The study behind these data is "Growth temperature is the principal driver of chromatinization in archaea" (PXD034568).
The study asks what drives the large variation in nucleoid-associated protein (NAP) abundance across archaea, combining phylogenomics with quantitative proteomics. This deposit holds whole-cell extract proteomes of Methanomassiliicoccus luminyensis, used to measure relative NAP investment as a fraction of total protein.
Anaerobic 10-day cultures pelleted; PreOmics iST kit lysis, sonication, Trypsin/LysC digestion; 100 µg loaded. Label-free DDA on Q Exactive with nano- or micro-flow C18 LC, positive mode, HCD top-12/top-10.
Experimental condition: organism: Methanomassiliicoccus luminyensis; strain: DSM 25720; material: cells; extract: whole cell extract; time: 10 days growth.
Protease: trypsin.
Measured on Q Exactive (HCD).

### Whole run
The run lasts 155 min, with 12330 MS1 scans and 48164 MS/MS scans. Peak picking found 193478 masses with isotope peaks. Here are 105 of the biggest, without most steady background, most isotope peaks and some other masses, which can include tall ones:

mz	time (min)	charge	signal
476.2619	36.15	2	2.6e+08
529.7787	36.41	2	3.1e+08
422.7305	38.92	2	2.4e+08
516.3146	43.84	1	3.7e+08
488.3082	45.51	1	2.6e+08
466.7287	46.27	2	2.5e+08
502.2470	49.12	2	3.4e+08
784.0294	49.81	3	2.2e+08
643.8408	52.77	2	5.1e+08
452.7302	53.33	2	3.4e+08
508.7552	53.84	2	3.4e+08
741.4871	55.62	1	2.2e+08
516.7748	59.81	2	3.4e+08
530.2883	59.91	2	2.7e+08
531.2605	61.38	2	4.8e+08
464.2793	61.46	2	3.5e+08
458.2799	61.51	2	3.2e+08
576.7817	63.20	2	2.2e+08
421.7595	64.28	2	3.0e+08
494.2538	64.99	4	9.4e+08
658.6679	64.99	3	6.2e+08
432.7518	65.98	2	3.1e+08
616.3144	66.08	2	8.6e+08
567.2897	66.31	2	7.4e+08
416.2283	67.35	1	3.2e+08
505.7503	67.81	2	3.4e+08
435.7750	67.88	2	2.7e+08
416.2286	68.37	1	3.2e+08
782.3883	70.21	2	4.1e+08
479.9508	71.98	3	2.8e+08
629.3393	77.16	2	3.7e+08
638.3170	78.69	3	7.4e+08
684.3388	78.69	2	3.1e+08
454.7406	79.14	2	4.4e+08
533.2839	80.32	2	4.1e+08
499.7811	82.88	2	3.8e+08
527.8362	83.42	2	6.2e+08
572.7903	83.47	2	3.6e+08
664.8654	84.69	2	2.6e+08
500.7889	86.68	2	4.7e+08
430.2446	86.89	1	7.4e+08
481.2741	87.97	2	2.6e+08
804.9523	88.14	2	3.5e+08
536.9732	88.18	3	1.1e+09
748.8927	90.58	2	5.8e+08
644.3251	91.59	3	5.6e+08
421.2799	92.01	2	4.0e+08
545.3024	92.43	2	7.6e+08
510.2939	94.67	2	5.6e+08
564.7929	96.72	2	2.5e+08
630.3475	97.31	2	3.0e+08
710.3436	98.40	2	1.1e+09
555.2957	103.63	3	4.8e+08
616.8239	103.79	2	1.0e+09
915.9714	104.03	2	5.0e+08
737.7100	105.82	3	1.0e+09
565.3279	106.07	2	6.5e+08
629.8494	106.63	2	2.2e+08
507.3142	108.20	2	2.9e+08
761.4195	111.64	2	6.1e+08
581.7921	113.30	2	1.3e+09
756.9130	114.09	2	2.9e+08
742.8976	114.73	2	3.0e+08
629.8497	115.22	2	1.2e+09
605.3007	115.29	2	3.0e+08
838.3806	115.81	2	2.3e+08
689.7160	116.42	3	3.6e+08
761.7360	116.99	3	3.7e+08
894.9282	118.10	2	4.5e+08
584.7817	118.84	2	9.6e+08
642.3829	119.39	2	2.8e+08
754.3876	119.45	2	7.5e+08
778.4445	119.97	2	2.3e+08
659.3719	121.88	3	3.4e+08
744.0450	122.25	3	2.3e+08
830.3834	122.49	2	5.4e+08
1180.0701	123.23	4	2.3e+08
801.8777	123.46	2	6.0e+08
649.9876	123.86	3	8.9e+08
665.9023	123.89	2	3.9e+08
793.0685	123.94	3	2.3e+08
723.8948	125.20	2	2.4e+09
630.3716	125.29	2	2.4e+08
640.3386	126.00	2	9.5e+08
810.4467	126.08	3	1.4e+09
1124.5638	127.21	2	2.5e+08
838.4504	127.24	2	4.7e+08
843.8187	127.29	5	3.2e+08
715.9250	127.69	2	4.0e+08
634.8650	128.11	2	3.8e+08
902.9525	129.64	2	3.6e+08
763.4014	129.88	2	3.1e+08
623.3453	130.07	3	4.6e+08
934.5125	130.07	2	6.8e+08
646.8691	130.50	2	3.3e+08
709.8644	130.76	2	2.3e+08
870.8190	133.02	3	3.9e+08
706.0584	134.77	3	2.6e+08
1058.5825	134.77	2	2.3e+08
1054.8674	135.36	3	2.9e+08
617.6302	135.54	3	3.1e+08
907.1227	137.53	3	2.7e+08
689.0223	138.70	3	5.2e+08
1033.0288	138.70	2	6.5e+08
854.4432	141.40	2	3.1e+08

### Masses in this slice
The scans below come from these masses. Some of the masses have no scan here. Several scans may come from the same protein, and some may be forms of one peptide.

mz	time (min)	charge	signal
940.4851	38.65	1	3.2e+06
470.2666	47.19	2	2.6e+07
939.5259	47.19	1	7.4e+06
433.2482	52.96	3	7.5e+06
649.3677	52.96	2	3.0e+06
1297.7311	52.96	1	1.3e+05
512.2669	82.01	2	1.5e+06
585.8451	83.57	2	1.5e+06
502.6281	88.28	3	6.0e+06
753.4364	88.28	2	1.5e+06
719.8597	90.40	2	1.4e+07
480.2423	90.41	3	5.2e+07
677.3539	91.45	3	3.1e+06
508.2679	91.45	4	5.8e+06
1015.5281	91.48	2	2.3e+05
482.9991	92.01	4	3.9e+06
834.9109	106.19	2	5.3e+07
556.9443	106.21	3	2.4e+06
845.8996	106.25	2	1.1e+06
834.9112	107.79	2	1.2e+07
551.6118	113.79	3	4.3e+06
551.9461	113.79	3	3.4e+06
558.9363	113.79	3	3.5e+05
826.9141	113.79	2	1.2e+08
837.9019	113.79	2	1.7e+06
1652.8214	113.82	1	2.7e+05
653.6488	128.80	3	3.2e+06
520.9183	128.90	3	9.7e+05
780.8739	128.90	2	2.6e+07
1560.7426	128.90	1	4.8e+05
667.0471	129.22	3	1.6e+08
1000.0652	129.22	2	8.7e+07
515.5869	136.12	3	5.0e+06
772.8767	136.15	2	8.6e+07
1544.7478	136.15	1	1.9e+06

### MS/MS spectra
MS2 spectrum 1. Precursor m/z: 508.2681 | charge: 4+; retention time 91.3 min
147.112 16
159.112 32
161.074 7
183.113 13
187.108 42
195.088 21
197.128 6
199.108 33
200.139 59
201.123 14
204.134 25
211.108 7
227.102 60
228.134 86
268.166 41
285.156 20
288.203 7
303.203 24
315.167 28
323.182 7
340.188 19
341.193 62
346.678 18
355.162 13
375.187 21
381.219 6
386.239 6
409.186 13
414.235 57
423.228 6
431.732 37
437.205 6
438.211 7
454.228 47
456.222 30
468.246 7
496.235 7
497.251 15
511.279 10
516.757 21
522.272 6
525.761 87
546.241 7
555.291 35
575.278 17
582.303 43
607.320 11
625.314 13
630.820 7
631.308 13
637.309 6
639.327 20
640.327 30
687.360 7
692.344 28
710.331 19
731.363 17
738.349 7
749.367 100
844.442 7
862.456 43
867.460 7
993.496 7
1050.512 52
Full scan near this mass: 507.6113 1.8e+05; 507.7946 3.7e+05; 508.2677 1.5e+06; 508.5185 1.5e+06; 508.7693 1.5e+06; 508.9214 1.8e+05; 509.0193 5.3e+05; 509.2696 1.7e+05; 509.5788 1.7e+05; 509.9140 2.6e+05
Peptide: AEKPHMNLVFIGHVDHGK at M+1 (0.85); alternatively something else (0.15)
Protein: Elongation factor 1-alpha (tuf, R9TAT2, Methanomassiliicoccus intestinalis)
Matched peaks:
- y1, 147.112
- y2, 204.134
- y3, 341.193
- y4, 456.222
- y5, 555.291
- y6, 692.344
- y6 2+, 346.678
- y7, 749.367
- y7 2+, 375.187
- y8, 862.456
- y8 2+, 431.732
- y2-NH3, 187.108
- y3-H2O, 323.182
- y4-H2O, 438.211
- y7-H2O, 731.363
- y8-H2O, 844.442
- internal HMNL, 496.235

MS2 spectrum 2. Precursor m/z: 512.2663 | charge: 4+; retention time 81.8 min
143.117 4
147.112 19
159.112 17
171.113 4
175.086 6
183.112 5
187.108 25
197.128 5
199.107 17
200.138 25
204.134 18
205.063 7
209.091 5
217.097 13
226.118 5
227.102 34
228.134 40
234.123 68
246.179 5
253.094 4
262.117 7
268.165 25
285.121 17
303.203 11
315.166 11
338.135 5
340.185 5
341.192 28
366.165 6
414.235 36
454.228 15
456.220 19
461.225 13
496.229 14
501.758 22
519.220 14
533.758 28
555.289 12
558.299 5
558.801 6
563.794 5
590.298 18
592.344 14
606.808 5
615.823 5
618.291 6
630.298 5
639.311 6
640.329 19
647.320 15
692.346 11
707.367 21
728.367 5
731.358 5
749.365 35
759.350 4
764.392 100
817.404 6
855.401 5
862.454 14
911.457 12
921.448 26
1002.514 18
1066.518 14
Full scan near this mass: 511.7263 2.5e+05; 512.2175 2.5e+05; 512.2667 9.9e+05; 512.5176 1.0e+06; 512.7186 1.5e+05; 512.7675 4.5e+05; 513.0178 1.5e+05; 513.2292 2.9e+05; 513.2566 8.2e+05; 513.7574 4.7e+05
Peptide: AEKPHM[Oxidation]NLVFIGHVDHGK at M+1 (0.90)
Protein: Elongation factor 1-alpha (tuf, R9TAT2, Methanomassiliicoccus intestinalis)
Matched peaks:
- y1, 147.112
- y2, 204.134
- y3, 341.192
- y4, 456.220
- y5, 555.289
- y6, 692.346
- y7, 749.365
- y8, 862.454
- b16 2+, 921.448
- y2-NH3, 187.108
- y7-H2O, 731.358
- b11-NH3 2+, 640.329

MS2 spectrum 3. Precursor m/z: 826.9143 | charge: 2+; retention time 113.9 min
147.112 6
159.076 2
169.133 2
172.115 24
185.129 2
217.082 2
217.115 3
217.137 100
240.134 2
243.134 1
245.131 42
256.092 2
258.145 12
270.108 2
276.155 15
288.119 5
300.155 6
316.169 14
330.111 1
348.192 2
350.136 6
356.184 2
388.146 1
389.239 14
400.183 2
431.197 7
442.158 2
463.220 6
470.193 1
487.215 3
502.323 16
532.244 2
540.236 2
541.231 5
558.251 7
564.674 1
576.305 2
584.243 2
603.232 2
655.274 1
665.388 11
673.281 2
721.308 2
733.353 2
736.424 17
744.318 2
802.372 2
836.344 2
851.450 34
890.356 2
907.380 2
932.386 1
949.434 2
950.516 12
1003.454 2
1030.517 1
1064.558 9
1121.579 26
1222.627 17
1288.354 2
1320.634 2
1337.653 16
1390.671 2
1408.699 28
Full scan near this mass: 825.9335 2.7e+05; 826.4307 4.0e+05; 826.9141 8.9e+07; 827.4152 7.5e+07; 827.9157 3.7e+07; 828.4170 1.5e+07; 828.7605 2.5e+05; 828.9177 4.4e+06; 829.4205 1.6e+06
Peptide: MLADTGNVDAYLIEK (0.99)
Protein: Elongation factor 1-alpha (tuf, R9TAT2, Methanomassiliicoccus intestinalis)
Matched peaks:
- y1, 147.112
- y2, 276.155
- y3, 389.239
- y4, 502.323
- y5, 665.388
- y6, 736.424
- y7, 851.450
- y8, 950.516
- y9, 1064.558
- y10, 1121.579
- y11, 1222.627
- y12, 1337.653
- y13, 1408.699
- b2, 245.131
- b3, 316.169
- b4, 431.197
- b5, 532.244
- b8, 802.372
- y2-H2O, 258.145
- y12-NH3, 1320.634
- y13-H2O, 1390.671
- a2, 217.137
- internal TG, 159.076
- internal LA, 185.129
- internal DT, 217.082
- internal IE, 243.134
- internal ADT-H2O, 270.108
- internal ADT, 288.119
- internal LAD, 300.155
- internal AYL, 348.192
- internal DAY, 350.136
- internal DTGN, 388.146
- internal NVDA, 400.183
- internal DAYL, 463.220

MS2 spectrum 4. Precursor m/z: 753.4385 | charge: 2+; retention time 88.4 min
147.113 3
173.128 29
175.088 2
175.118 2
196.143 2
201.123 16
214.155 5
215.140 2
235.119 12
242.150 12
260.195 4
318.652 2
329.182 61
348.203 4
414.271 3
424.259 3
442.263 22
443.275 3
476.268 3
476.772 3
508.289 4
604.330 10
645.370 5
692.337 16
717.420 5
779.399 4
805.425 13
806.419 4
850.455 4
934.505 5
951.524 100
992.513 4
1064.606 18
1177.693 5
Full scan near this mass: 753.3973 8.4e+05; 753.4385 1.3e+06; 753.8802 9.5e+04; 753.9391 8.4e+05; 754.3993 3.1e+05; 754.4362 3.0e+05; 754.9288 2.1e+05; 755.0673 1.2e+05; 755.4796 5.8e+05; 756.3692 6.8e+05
Peptide: TVQIIPHITNEIK (0.99)
Protein: CTP synthase (pyrG, R9TBI8, Methanomassiliicoccus intestinalis)
Matched peaks:
- y1, 147.113
- y2, 260.195
- y5, 604.330
- y6, 717.420
- y8, 951.524
- y8 2+, 476.268
- y9, 1064.606
- y10, 1177.693
- b2, 201.123
- b3, 329.182
- b4, 442.263
- y8-NH3, 934.505
- b4-H2O, 424.259
- a2, 173.128
- a4, 414.271
- internal QI-CO, 214.155
- internal IT, 215.140
- internal PH, 235.119
- internal QI, 242.150
- internal IPH, 348.203
- internal PHITNE, 692.337
- y8 2+ 13C, 476.772

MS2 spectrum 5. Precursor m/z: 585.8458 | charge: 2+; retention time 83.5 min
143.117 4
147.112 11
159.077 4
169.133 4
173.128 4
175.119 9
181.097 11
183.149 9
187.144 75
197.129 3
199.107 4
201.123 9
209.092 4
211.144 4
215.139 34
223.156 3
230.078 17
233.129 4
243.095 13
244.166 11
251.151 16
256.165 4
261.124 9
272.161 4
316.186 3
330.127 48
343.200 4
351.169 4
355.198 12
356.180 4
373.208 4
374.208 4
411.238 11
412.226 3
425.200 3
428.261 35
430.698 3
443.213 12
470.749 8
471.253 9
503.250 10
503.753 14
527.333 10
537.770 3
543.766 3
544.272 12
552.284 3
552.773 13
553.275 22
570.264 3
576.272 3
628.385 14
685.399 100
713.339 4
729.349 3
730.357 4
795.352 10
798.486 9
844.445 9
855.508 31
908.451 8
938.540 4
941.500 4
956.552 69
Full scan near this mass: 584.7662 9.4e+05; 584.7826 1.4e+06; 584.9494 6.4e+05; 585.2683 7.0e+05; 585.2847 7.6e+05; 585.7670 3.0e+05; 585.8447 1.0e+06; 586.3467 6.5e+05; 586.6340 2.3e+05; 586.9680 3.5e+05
Peptide: TITGIGTVPVGR (0.99)
Protein: Elongation factor 1-alpha (tuf, R9TAT2, Methanomassiliicoccus intestinalis)
Matched peaks:
- y1, 175.119
- y4, 428.261
- y5, 527.333
- y7, 685.399
- y7 2+, 343.200
- y8, 798.486
- y9, 855.508
- y10, 956.552
- b2, 215.139
- b3, 316.186
- b4, 373.208
- y4-NH3, 411.238
- y10-H2O, 938.540
- b2-H2O, 197.129
- b4-H2O, 355.198
- a2, 187.144
- internal TG, 159.077
- internal TV-CO, 173.128
- internal TV, 201.123
- internal ITG, 272.161

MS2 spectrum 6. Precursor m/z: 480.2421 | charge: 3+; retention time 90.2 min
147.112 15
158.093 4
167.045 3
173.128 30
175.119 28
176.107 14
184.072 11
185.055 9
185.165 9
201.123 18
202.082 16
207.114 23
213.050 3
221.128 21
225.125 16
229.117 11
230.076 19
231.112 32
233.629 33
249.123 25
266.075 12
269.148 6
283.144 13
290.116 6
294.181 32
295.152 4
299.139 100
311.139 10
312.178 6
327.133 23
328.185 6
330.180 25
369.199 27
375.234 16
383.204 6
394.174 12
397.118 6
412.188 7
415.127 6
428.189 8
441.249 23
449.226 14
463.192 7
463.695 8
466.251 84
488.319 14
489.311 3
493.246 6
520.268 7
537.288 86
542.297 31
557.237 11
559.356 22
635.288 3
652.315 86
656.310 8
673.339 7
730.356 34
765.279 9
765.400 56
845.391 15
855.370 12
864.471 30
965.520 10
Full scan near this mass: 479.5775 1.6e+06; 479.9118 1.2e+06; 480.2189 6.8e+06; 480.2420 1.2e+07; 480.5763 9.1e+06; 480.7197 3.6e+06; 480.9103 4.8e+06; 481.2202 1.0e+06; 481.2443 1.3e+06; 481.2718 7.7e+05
Peptide: YYFTVIDAPGHR (0.99)
Protein: Elongation factor 1-alpha (tuf, R9TAT2, Methanomassiliicoccus intestinalis)
Matched peaks:
- y1, 175.119
- y2, 312.178
- y3, 369.199
- y4, 466.251
- y4 2+, 233.629
- y5, 537.288
- y5 2+, 269.148
- y6, 652.315
- y7, 765.400
- y7 2+, 383.204
- y8, 864.471
- y9, 965.520
- b2, 327.133
- y1-NH3, 158.093
- y2-NH3, 295.152
- y4-NH3, 449.226
- y6-NH3, 635.288
- b4-H2O, 557.237
- b5-H2O, 656.310
- a2, 299.139
- internal TV-CO, 173.128
- internal TV, 201.123
- internal FT-CO, 221.128
- internal ID, 229.117
- internal FT-H2O, 231.112
- internal FT, 249.123
- internal YF-CO, 283.144
- internal YF, 311.139
- internal VID, 328.185
- internal YFT-H2O, 394.174
- internal YFT, 412.188

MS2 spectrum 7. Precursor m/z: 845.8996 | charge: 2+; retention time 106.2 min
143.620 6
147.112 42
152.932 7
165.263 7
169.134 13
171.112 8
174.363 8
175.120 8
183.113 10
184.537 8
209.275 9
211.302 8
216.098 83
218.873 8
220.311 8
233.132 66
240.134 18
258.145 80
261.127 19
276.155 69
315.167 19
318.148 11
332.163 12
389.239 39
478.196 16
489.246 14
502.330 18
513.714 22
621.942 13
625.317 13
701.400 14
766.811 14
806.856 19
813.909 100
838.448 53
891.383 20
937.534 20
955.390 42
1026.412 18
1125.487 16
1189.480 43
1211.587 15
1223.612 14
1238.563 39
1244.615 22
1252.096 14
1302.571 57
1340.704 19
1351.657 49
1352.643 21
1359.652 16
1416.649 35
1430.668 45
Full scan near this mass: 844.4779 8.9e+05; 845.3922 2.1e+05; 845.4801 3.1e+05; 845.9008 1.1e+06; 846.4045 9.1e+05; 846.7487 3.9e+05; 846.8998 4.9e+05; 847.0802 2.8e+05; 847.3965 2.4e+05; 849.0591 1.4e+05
Relative to scan 3, this peptide measures about 37.97 Da heavier. The peaks in common include scan 3's y1, y2, y3 and y4.
Peptide: M[Oxidation]LADTGNVDAYLIEK plus a sodium ion in place of a proton (+21.982 Da), site not determined (0.90)
Protein: Elongation factor 1-alpha (tuf, R9TAT2, Methanomassiliicoccus intestinalis)
Matched peaks:
- y1, 147.112
- y2, 276.155
- y3, 389.239
- y4, 502.330
- y11, 1244.615
- y12, 1359.652
- y13, 1430.668
- b2, 261.127
- b3, 332.163
- b9, 955.390
- b10, 1026.412
- b11, 1189.480
- b12, 1302.571
- y2-H2O, 258.145
- b9-CH4SO, 891.383
- b11-CH4SO, 1125.487
- b12-CH4SO, 1238.563
- b13-CH4SO, 1351.657
- a2, 233.132

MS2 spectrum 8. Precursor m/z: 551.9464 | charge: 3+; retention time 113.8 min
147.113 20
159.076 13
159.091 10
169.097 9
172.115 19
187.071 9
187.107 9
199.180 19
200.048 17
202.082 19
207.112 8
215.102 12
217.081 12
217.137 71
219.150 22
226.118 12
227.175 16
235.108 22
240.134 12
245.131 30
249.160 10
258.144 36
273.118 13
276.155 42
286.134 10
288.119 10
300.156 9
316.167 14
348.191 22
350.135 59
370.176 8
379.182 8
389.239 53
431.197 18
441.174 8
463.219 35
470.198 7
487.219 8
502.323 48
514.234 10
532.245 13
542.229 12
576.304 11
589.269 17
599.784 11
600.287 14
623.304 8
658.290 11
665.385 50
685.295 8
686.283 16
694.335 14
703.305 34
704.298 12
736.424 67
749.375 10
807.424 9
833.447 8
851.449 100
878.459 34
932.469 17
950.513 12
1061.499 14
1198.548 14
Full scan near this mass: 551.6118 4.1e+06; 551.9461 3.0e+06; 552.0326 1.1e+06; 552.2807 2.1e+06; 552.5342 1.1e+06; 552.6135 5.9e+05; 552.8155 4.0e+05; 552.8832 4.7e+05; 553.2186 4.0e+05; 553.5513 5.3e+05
Peptide: MLADTGNVDAYLIEK at M+1 (0.99)
Protein: Elongation factor 1-alpha (tuf, R9TAT2, Methanomassiliicoccus intestinalis)
Matched peaks:
- y1, 147.113
- y2, 276.155
- y3, 389.239
- y4, 502.323
- y5, 665.385
- y6, 736.424
- y7, 851.449
- y8, 950.513
- b2, 245.131
- b3, 316.167
- b4, 431.197
- b5, 532.245
- b6, 589.269
- b7, 703.305
- y2-H2O, 258.144
- y7-H2O, 833.447
- b5-H2O, 514.234
- b7-H2O, 685.295
- b7-NH3, 686.283
- a2, 217.137
- internal TG, 159.076
- internal AD, 187.071
- internal VD-CO, 187.107
- internal LI-CO, 199.180
- internal AY-CO, 207.112
- internal VD, 215.102
- internal DT, 217.081
- internal LI, 227.175
- internal AY, 235.108
- internal TGN, 273.118
- internal ADT, 288.119
- internal LAD, 300.156
- internal AYL, 348.191
- internal DAY, 350.135
- internal DAYL, 463.219

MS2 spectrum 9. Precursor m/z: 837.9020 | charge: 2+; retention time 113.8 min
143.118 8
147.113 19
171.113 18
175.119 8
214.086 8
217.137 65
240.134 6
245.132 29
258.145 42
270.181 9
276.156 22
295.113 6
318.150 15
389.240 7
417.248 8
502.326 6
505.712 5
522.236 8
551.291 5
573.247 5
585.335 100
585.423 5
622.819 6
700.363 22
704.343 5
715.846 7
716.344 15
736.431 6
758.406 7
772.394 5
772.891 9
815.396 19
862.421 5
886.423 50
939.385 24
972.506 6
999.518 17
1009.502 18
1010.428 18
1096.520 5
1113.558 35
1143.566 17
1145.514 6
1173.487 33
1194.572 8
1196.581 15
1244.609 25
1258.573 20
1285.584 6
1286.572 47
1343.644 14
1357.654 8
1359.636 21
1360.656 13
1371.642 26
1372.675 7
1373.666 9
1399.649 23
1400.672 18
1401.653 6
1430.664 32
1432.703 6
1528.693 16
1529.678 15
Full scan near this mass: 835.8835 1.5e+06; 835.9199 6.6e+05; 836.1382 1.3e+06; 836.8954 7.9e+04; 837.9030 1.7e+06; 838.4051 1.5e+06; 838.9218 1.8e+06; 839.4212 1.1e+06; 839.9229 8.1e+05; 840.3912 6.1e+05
Compared with scan 7, the neutral mass is about 16.00 Da lighter. Shared peaks include scan 7's y1, y2, y3, y4, y11, y12 and y13. Moved by the same mass: scan 7's b2 to 245.132, b9 to 939.385, b10 to 1010.428, b11 to 1173.487, b12 to 1286.572.
Peptide: MLADTGNVDAYLIEK with a sodium ion in place of a proton (+21.982 Da) (unlocalised) (0.90)
Protein: Elongation factor 1-alpha (tuf, R9TAT2, Methanomassiliicoccus intestinalis)
Matched peaks:
- y1, 147.113
- y2, 276.156
- y3, 389.240
- y4, 502.326
- y6, 736.431
- y8, 972.506
- y10, 1143.566
- y11, 1244.609
- y11 2+, 622.819
- y12, 1359.636
- y13, 1430.664
- y13 2+, 715.846
- y14 2+, 772.394
- b2, 245.132
- b9, 939.385
- b10, 1010.428
- b11, 1173.487
- b12, 1286.572
- b13, 1399.649
- b14, 1528.693
- y2-H2O, 258.145
- a2, 217.137
- a12, 1258.573
- y14 2+ 13C, 772.891

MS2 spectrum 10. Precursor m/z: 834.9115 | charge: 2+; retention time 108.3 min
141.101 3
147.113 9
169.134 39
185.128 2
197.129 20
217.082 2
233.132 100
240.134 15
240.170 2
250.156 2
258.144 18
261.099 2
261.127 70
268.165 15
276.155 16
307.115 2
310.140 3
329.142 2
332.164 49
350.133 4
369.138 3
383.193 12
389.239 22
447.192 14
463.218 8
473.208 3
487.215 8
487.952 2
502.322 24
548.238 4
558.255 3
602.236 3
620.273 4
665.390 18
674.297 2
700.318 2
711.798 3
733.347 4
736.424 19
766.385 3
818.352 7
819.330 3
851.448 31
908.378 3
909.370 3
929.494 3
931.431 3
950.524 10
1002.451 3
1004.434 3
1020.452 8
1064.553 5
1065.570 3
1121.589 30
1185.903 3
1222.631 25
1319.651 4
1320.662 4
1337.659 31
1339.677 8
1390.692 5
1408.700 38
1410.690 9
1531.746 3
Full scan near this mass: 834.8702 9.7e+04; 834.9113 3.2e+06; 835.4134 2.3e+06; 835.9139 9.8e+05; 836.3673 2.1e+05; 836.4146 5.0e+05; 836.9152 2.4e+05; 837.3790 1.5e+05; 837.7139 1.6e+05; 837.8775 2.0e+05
Against scan 3, the neutral mass is about 15.99 Da heavier. Recurring here: scan 3's y6, y7, y8, y9, y10, y11, y12 and y13. Moved by the same mass: that scan's b2 to 261.127, b3 to 332.164, b4 to 447.192, b5 to 548.238.
Peptide: M[Oxidation]LADTGNVDAYLIEK (0.99)
Protein: Elongation factor 1-alpha (tuf, R9TAT2, Methanomassiliicoccus intestinalis)
Matched peaks:
- y1, 147.113
- y2, 276.155
- y3, 389.239
- y4, 502.322
- y5, 665.390
- y6, 736.424
- y7, 851.448
- y8, 950.524
- y9, 1064.553
- y10, 1121.589
- y11, 1222.631
- y12, 1337.659
- y13, 1408.700
- b2, 261.127
- b3, 332.164
- b4, 447.192
- b5, 548.238
- b10, 1004.434
- y2-H2O, 258.144
- y12-H2O, 1319.651
- y13-H2O, 1390.692
- b2-CH4SO, 197.129
- b3-CH4SO, 268.165
- b4-CH4SO, 383.193
- a2, 233.132
- internal LA, 185.128
- internal DT, 217.082
- internal NVD, 329.142
- internal DAY, 350.133
- internal DAYL, 463.218
- y12-H2O 13C, 1320.662

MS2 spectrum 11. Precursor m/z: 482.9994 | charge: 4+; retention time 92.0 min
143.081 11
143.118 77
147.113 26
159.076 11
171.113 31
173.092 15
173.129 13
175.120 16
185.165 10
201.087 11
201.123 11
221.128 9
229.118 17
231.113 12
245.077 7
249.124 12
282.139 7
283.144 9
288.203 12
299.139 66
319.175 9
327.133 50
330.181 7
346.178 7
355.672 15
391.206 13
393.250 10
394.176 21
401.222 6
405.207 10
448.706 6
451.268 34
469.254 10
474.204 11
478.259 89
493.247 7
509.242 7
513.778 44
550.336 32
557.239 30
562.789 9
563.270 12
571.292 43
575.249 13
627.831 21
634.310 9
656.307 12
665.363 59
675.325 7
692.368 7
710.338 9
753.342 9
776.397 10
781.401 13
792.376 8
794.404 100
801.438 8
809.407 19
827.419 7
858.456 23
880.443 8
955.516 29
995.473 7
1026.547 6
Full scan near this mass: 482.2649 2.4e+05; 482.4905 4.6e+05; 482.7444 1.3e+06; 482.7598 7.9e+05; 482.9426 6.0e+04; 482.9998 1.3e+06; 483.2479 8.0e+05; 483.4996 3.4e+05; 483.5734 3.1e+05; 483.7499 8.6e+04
Peptide: YYFTVIDAPGHRDFVK at M+1 (0.99)
Protein: Elongation factor 1-alpha (tuf, R9TAT2, Methanomassiliicoccus intestinalis)
Matched peaks:
- y1, 147.113
- y3, 393.250
- y6, 801.438
- y6 2+, 401.222
- y7, 858.456
- y8, 955.516
- y8 2+, 478.259
- y8 3+, 319.175
- y9, 1026.547
- y9 2+, 513.778
- y10 2+, 571.292
- y11 2+, 627.831
- b2, 327.133
- b3, 474.204
- b4, 575.249
- y8-H2O 2+, 469.254
- b4-H2O, 557.239
- b5-H2O, 656.307
- a2, 299.139
- internal TV-CO, 173.129
- internal TV, 201.123
- internal FT-CO, 221.128
- internal ID, 229.118
- internal FT-H2O, 231.113
- internal FT, 249.124
- internal PGHRD, 563.270
- internal PGHRDF, 710.338

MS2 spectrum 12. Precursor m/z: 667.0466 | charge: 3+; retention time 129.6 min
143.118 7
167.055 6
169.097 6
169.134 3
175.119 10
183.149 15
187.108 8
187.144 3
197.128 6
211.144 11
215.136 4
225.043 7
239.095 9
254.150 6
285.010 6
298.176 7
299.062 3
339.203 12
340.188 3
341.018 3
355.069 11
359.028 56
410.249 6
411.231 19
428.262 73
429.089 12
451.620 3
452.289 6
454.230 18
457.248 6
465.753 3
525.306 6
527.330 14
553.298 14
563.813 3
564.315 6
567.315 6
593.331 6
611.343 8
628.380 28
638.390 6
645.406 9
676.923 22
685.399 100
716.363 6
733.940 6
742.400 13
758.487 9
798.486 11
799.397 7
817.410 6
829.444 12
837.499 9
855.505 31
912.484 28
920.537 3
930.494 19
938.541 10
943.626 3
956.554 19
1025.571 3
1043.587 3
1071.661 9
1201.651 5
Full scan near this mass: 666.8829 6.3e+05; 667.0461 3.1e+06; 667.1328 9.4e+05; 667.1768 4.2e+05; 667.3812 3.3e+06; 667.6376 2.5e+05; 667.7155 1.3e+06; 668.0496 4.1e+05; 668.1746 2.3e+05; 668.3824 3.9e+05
Peptide: no reliable match

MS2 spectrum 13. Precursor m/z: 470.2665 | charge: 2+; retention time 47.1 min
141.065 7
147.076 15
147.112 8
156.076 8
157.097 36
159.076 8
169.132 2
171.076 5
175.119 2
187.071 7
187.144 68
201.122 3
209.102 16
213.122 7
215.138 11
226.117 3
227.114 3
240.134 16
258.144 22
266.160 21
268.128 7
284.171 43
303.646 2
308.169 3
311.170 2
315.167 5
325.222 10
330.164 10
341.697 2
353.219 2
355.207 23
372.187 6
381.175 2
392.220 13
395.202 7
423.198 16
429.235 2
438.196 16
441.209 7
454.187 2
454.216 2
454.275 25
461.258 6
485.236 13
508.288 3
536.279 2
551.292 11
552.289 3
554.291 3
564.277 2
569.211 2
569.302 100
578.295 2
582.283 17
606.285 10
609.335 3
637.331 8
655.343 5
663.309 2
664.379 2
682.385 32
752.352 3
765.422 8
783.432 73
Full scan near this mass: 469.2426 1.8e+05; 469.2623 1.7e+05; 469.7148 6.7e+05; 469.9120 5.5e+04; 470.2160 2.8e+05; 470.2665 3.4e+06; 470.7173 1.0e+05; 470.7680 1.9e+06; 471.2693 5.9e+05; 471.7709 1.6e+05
Peptide: GVTIDVAHK (0.99)
Protein: Elongation factor 1-alpha (tuf, R9TAT2, Methanomassiliicoccus intestinalis)
Matched peaks:
- y1, 147.112
- y2, 284.171
- y3, 355.207
- y4, 454.275
- y5, 569.302
- y6, 682.385
- y6 2+, 341.697
- y7, 783.432
- y7 2+, 392.220
- b2, 157.097
- b3, 258.144
- y2-H2O, 266.160
- y5-H2O, 551.292
- y6-H2O, 664.379
- y7-H2O, 765.422
- b3-H2O, 240.134
- b4-H2O, 353.219
- p-H2O 2+, 461.258
- internal TI-CO, 187.144
- internal VT, 201.122
- internal AH, 209.102
- internal TI, 215.138
- internal VAH, 308.169
- internal TID, 330.164
- internal DVAH, 423.198
- internal VTID, 429.235

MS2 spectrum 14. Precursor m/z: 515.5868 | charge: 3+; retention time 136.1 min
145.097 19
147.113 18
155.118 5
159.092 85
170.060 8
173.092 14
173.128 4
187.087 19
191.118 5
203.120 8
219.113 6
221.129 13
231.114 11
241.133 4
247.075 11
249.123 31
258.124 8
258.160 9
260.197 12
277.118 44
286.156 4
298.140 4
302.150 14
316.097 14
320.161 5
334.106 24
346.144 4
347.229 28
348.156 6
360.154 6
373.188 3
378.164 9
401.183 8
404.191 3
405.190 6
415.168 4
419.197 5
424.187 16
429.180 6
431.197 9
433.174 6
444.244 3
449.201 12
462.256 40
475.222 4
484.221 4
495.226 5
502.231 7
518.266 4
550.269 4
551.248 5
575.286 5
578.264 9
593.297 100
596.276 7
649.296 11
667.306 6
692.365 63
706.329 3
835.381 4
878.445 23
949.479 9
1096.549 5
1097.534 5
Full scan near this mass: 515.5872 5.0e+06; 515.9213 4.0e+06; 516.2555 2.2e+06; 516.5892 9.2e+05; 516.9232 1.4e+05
Peptide: ATFEFAWVMDSLK (0.99)
Protein: Elongation factor 1-alpha (tuf, R9TAT2, Methanomassiliicoccus intestinalis)
Matched peaks:
- y1, 147.113
- y2, 260.197
- y3, 347.229
- y4, 462.256
- y5, 593.297
- y6, 692.365
- y7, 878.445
- y8, 949.479
- y9, 1096.549
- b2, 173.092
- b3, 320.161
- b4, 449.201
- b5, 596.276
- b6, 667.306
- y4-H2O, 444.244
- y5-H2O, 575.286
- b3-H2O, 302.150
- b4-H2O, 431.197
- b5-H2O, 578.264
- b6-H2O, 649.296
- b7-H2O, 835.381
- a2, 145.097
- internal FA-CO, 191.118
- internal FA, 219.113
- internal TF-CO, 221.129
- internal TF-H2O, 231.114
- internal MD, 247.075
- internal TF, 249.123
- internal AW, 258.124
- internal WV-CO, 258.160
- internal FE, 277.118
- internal WV, 286.156
- internal MDS-H2O, 316.097
- internal MDS, 334.106
- internal VMD, 346.144
- internal EFA, 348.156
- internal TFE-H2O, 360.154
- internal TFE, 378.164
- internal FAW, 405.190
- internal FEF, 424.187
- internal VMDS, 433.174
- internal FEFA, 495.226
- imm(W), 159.092

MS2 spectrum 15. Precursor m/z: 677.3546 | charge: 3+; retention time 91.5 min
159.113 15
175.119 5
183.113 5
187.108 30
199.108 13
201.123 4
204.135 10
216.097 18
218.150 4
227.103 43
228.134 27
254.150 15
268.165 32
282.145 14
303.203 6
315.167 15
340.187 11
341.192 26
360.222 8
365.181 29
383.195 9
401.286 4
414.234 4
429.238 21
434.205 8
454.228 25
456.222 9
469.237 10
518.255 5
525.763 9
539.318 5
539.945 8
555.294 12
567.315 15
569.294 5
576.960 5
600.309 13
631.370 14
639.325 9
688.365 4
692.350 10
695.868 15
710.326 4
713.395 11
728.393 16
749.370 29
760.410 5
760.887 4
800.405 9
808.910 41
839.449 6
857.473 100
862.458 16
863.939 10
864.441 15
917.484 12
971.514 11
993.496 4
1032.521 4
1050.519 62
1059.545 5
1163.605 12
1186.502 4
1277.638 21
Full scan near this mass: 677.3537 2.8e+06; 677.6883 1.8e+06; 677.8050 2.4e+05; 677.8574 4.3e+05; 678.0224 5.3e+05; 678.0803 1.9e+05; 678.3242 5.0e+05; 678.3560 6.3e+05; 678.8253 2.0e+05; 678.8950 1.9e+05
Peptide: AEKPHMNLVFIGHVDHGK at M+1 (0.90)
Protein: Elongation factor 1-alpha (tuf, R9TAT2, Methanomassiliicoccus intestinalis)
Matched peaks:
- y2, 204.135
- y3, 341.192
- y4, 456.222
- y5, 555.294
- y6, 692.350
- y7, 749.370
- y8, 862.458
- y2-NH3, 187.108

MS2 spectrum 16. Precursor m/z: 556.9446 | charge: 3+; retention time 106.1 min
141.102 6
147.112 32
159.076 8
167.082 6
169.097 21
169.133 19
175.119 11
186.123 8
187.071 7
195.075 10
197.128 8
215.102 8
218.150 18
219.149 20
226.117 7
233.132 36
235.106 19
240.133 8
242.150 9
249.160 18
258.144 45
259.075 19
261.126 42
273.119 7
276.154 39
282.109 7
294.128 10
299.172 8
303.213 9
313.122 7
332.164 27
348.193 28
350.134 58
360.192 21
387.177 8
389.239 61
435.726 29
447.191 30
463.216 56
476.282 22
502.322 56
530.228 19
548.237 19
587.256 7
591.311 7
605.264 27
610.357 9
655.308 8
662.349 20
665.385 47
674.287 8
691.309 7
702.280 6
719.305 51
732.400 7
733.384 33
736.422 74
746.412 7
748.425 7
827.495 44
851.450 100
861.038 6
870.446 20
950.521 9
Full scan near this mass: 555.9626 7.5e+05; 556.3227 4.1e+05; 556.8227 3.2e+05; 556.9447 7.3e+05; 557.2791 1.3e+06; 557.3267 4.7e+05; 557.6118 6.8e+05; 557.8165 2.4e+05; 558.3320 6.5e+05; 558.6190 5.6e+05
The same neutral mass as scan 10, in a different charge state, but 2 min earlier. The peaks in common include that scan's y1, y2, y3, y4, y5, y6, y7 and y8.
Peptide: M[Oxidation]LADTGNVDAYLIEK (0.99)
Protein: Elongation factor 1-alpha (tuf, R9TAT2, Methanomassiliicoccus intestinalis)
Matched peaks:
- y1, 147.112
- y2, 276.154
- y3, 389.239
- y4, 502.322
- y5, 665.385
- y6, 736.422
- y7, 851.450
- y8, 950.521
- b2, 261.126
- b3, 332.164
- b4, 447.191
- b5, 548.237
- b6, 605.264
- b7, 719.305
- y2-H2O, 258.144
- b2-CH4SO, 197.128
- b5-H2O, 530.228
- b7-CH4SO, 655.308
- b7-NH3, 702.280
- a2, 233.132
- a7, 691.309
- internal TG, 159.076
- internal AD, 187.071
- internal VD, 215.102
- internal AY, 235.106
- internal TGN, 273.119
- internal AYL, 348.193
- internal DAY, 350.134
- internal DAYL, 463.216

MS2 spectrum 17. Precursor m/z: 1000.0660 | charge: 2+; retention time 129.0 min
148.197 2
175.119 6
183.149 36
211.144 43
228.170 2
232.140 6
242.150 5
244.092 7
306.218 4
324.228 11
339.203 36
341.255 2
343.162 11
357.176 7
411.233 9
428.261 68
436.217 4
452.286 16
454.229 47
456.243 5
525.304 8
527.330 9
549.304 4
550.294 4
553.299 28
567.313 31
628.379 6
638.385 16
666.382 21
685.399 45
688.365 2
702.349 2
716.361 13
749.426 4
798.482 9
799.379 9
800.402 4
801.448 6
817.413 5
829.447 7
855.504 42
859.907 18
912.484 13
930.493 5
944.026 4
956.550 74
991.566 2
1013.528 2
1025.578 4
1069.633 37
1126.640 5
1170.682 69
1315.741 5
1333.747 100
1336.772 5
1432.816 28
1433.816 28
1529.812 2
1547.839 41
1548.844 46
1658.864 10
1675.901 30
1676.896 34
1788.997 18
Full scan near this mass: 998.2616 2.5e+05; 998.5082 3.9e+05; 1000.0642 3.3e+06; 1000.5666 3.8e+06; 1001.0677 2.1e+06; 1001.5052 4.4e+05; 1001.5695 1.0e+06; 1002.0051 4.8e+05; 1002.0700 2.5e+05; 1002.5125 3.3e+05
Peptide: no peptide assigned

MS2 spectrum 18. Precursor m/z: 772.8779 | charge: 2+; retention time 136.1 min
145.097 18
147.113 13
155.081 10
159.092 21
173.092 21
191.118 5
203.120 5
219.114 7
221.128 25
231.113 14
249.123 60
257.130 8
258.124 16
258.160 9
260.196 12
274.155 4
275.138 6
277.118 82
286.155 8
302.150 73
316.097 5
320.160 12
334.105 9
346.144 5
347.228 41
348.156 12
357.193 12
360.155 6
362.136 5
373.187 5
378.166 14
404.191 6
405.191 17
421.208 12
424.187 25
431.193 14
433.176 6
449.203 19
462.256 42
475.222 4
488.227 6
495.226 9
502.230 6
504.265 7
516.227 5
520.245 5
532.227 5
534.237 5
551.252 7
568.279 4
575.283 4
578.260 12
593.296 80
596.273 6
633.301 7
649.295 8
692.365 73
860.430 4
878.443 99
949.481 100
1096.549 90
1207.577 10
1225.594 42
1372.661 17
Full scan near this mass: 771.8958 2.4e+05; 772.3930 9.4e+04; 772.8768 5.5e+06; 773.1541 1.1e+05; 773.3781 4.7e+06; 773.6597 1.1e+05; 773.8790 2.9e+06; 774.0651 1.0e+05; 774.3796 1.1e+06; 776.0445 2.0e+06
Same neutral mass as scan 14, at another charge and at about the same time. Shared peaks include that scan's y2, y3, y4, y5, y6, y7, y8 and y9.
Peptide: ATFEFAWVMDSLK (0.99)
Protein: Elongation factor 1-alpha (tuf, R9TAT2, Methanomassiliicoccus intestinalis)
Matched peaks:
- y1, 147.113
- y2, 260.196
- y3, 347.228
- y4, 462.256
- y5, 593.296
- y6, 692.365
- y7, 878.443
- y8, 949.481
- y9, 1096.549
- y10, 1225.594
- y11, 1372.661
- b2, 173.092
- b3, 320.160
- b4, 449.203
- b5, 596.273
- y5-H2O, 575.283
- y7-H2O, 860.430
- y10-H2O, 1207.577
- b2-H2O, 155.081
- b3-H2O, 302.150
- b4-H2O, 431.193
- b5-H2O, 578.260
- b6-H2O, 649.295
- a2, 145.097
- a4, 421.208
- a5, 568.279
- internal FA-CO, 191.118
- internal FA, 219.114
- internal TF-CO, 221.128
- internal TF-H2O, 231.113
- internal TF, 249.123
- internal AW, 258.124
- internal WV-CO, 258.160
- internal FE, 277.118
- internal WV, 286.155
- internal MDS-H2O, 316.097
- internal MDS, 334.105
- internal VMD, 346.144
- internal EFA, 348.156
- internal AWV, 357.193
- internal TFE-H2O, 360.155
- internal TFE, 378.166
- internal FAW, 405.191
- internal FEF, 424.187
- internal VMDS, 433.176
- internal FEFA, 495.226
- internal EFAW, 534.237
- imm(W), 159.092

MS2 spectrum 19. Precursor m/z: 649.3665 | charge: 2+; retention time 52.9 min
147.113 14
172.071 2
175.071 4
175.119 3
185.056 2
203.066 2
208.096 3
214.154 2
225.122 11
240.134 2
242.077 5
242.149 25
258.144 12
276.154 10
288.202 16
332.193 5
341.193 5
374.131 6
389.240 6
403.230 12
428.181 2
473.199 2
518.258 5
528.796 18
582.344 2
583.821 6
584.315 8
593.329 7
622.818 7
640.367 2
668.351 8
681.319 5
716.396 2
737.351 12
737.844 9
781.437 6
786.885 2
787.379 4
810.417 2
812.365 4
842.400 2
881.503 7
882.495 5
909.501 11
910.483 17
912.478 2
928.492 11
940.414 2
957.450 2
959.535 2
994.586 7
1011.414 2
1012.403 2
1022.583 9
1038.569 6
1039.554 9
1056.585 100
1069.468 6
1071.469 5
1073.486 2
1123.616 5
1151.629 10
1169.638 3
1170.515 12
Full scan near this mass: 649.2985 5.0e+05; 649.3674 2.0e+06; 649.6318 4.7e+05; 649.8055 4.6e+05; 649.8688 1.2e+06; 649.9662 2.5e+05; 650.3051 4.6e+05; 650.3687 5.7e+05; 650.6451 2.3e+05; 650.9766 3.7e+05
Peptide: IQPSRPMVIEK (0.90)
Protein: Elongation factor 1-alpha (tuf, R9TAT2, Methanomassiliicoccus intestinalis)
Matched peaks:
- y1, 147.113
- y2, 276.154
- y3, 389.240
- y6, 716.396
- y8, 959.535
- y9, 1056.585
- y9 2+, 528.796
- b2, 242.149
- b5, 582.344
- b7, 810.417
- b8, 909.501
- b9, 1022.583
- b10, 1151.629
- y2-H2O, 258.144
- y9-H2O, 1038.569
- y9-NH3, 1039.554
- y10-H2O 2+, 583.821
- y10-NH3 2+, 584.315
- b2-NH3, 225.122
- a2, 214.154
- a8, 881.503
- a9, 994.586
- p-H2O 2+, 640.367
- internal PSR, 341.193
- internal PSRPMV, 668.351

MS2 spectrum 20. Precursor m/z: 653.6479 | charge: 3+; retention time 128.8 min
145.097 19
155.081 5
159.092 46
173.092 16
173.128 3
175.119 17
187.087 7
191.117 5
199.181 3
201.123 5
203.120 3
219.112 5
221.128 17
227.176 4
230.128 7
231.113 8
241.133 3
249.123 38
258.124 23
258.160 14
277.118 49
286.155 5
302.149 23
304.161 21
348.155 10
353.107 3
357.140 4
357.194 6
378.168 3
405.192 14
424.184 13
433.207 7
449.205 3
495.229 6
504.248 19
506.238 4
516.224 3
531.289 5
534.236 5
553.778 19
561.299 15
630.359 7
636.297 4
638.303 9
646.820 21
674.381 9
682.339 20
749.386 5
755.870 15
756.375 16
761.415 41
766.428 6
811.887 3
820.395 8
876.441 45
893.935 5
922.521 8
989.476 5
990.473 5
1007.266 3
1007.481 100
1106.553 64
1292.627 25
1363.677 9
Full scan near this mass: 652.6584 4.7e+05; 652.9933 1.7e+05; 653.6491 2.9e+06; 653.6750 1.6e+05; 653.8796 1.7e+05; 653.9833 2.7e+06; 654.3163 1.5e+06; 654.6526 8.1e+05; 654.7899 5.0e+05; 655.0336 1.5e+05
Compared with scan 18, this peptide measures about 414.18 Da heavier. Recurring here: scan 18's b2 and b4. Shifted by that mass: that scan's y1 to 561.299 (y4 here), y2 to 674.381 (y5 here), y3 to 761.415 (y6 here), y4 to 876.441 (y7 here), y5 to 1007.481 (y8 here).
Peptide: ATFEFAWVMDSLKEER (0.99)
Protein: Elongation factor 1-alpha (tuf, R9TAT2, Methanomassiliicoccus intestinalis)
Matched peaks:
- y1, 175.119
- y2, 304.161
- y3, 433.207
- y4, 561.299
- y5, 674.381
- y6, 761.415
- y7, 876.441
- y8, 1007.481
- y8 2+, 504.248
- y9, 1106.553
- y9 2+, 553.778
- y10, 1292.627
- y10 2+, 646.820
- y11, 1363.677
- y11 2+, 682.339
- y12 2+, 755.870
- y13 2+, 820.395
- y14 2+, 893.935
- b2, 173.092
- b4, 449.205
- y2-H2O, 286.155
- y8-H2O, 989.476
- y10-NH3 2+, 638.303
- y13-NH3 2+, 811.887
- b2-H2O, 155.081
- b3-H2O, 302.149
- a2, 145.097
- internal SL-CO, 173.128
- internal FA-CO, 191.117
- internal SL, 201.123
- internal FA, 219.112
- internal TF-CO, 221.128
- internal AW-CO, 230.128
- internal TF-H2O, 231.113
- internal TF, 249.123
- internal AW, 258.124
- internal FE, 277.118
- internal EFA, 348.155
- internal AWV, 357.194
- internal TFE, 378.168
- internal FAW, 405.192
- internal FEF, 424.184
- internal EFAW, 534.236
- imm(W), 159.092
- y12 2+ 13C, 756.375
- y8-H2O 13C, 990.473

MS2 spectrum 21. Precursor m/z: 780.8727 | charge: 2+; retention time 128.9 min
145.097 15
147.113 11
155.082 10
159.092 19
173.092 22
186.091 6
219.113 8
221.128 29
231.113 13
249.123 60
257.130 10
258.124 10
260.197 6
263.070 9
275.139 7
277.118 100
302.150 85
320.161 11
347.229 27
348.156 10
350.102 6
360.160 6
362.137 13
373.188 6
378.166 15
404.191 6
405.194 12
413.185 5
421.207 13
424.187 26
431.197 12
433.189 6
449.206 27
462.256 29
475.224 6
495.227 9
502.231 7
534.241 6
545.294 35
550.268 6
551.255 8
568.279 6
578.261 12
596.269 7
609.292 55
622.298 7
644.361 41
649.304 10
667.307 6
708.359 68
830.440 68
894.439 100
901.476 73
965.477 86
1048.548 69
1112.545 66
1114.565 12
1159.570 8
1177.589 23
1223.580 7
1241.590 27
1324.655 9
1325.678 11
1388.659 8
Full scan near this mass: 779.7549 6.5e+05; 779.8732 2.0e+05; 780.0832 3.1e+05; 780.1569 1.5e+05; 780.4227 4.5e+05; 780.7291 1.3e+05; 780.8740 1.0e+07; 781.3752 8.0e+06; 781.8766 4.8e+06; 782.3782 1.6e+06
Relative to scan 18, this peptide measures about 15.99 Da heavier. The peaks in common include that scan's b2, b3, b4, b5, y1, y2, y3 and y4. Moved by the same mass: that scan's y5 to 609.292, y6 to 708.359, y7 to 894.439, y8 to 965.477, y9 to 1112.545.
Peptide: ATFEFAWVM[Oxidation]DSLK (0.99)
Protein: Elongation factor 1-alpha (tuf, R9TAT2, Methanomassiliicoccus intestinalis)
Matched peaks:
- y1, 147.113
- y2, 260.197
- y3, 347.229
- y4, 462.256
- y5, 609.292
- y6, 708.359
- y7, 894.439
- y8, 965.477
- y9, 1112.545
- y10, 1241.590
- y11, 1388.659
- b2, 173.092
- b3, 320.161
- b4, 449.206
- b5, 596.269
- b6, 667.307
- y5-CH4SO, 545.294
- y6-CH4SO, 644.361
- y7-CH4SO, 830.440
- y8-CH4SO, 901.476
- y9-CH4SO, 1048.548
- y10-CH4SO, 1177.589
- y10-H2O, 1223.580
- y11-CH4SO, 1324.655
- b2-H2O, 155.082
- b3-H2O, 302.150
- b4-H2O, 431.197
- b5-H2O, 578.261
- b6-H2O, 649.304
- a2, 145.097
- a4, 421.207
- a5, 568.279
- internal FA, 219.113
- internal TF-CO, 221.128
- internal TF-H2O, 231.113
- internal TF, 249.123
- internal AW, 258.124
- internal M[Oxidation]D, 263.070
- internal FE, 277.118
- internal EFA, 348.156
- internal M[Oxidation]DS, 350.102
- internal VM[Oxidation]D, 362.137
- internal TFE, 378.166
- internal FAW, 405.194
- internal FEF, 424.187
- internal WVM[Oxidation], 433.189
- internal FEFA, 495.227
- imm(W), 159.092

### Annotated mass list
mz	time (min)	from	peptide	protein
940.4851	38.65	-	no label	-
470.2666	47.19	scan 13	GVTIDVAHK	tuf
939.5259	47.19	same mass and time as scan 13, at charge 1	GVTIDVAHK	tuf
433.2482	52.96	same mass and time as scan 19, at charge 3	IQPSRPMVIEK	tuf
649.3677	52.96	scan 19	IQPSRPMVIEK	tuf
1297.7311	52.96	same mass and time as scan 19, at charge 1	IQPSRPMVIEK	tuf
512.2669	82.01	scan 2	AEKPHM[Oxidation]NLVFIGHVDHGK at M+1	tuf
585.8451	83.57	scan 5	TITGIGTVPVGR	tuf
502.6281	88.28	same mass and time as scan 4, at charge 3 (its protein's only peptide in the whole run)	TVQIIPHITNEIK	pyrG (rests on one peptide)
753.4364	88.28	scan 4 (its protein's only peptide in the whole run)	TVQIIPHITNEIK	pyrG (rests on one peptide)
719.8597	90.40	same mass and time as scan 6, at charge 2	YYFTVIDAPGHR	tuf
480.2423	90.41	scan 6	YYFTVIDAPGHR	tuf
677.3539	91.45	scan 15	AEKPHMNLVFIGHVDHGK at M+1	tuf
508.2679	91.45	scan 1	AEKPHMNLVFIGHVDHGK at M+1	tuf
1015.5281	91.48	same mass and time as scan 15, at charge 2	AEKPHMNLVFIGHVDHGK at M+1	tuf
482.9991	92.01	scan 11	YYFTVIDAPGHRDFVK at M+1	tuf
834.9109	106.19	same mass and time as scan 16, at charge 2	M[Oxidation]LADTGNVDAYLIEK	tuf
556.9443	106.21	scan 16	M[Oxidation]LADTGNVDAYLIEK	tuf
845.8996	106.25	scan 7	M[Oxidation]LADTGNVDAYLIEK, carrying a sodium ion in place of a proton (+21.982 Da) at an undetermined site	tuf
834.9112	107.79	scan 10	M[Oxidation]LADTGNVDAYLIEK	tuf
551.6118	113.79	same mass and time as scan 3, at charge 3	MLADTGNVDAYLIEK	tuf
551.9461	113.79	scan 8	MLADTGNVDAYLIEK at M+1	tuf
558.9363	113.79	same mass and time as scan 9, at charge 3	MLADTGNVDAYLIEK plus a sodium ion in place of a proton (+21.982 Da), site not determined	tuf
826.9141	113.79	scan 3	MLADTGNVDAYLIEK	tuf
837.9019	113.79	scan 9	MLADTGNVDAYLIEK, carrying a sodium ion in place of a proton (+21.982 Da) at an undetermined site	tuf
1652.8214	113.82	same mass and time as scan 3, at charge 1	MLADTGNVDAYLIEK	tuf
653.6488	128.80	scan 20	ATFEFAWVMDSLKEER	tuf
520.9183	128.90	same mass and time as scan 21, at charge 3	ATFEFAWVM[Oxidation]DSLK	tuf
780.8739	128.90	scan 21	ATFEFAWVM[Oxidation]DSLK	tuf
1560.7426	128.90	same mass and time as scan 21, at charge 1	ATFEFAWVM[Oxidation]DSLK	tuf
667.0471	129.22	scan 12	no label	-
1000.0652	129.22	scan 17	no label	-
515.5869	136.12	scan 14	ATFEFAWVMDSLK	tuf
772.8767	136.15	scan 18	ATFEFAWVMDSLK	tuf
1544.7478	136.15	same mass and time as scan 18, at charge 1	ATFEFAWVMDSLK	tuf

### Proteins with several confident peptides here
- Scans 1, 2, 3, 5, 6, 7, 8, 9, 10, 11, 13, 14, 15, 16, 18, 19, 20 and 21: 9 peptides of Elongation factor 1-alpha (tuf, R9TAT2, Methanomassiliicoccus intestinalis). These scans cover residues 2-19, 26-40, 51-66, 69-77, 84-99, 231-242 and 379-389 of its 421 residues.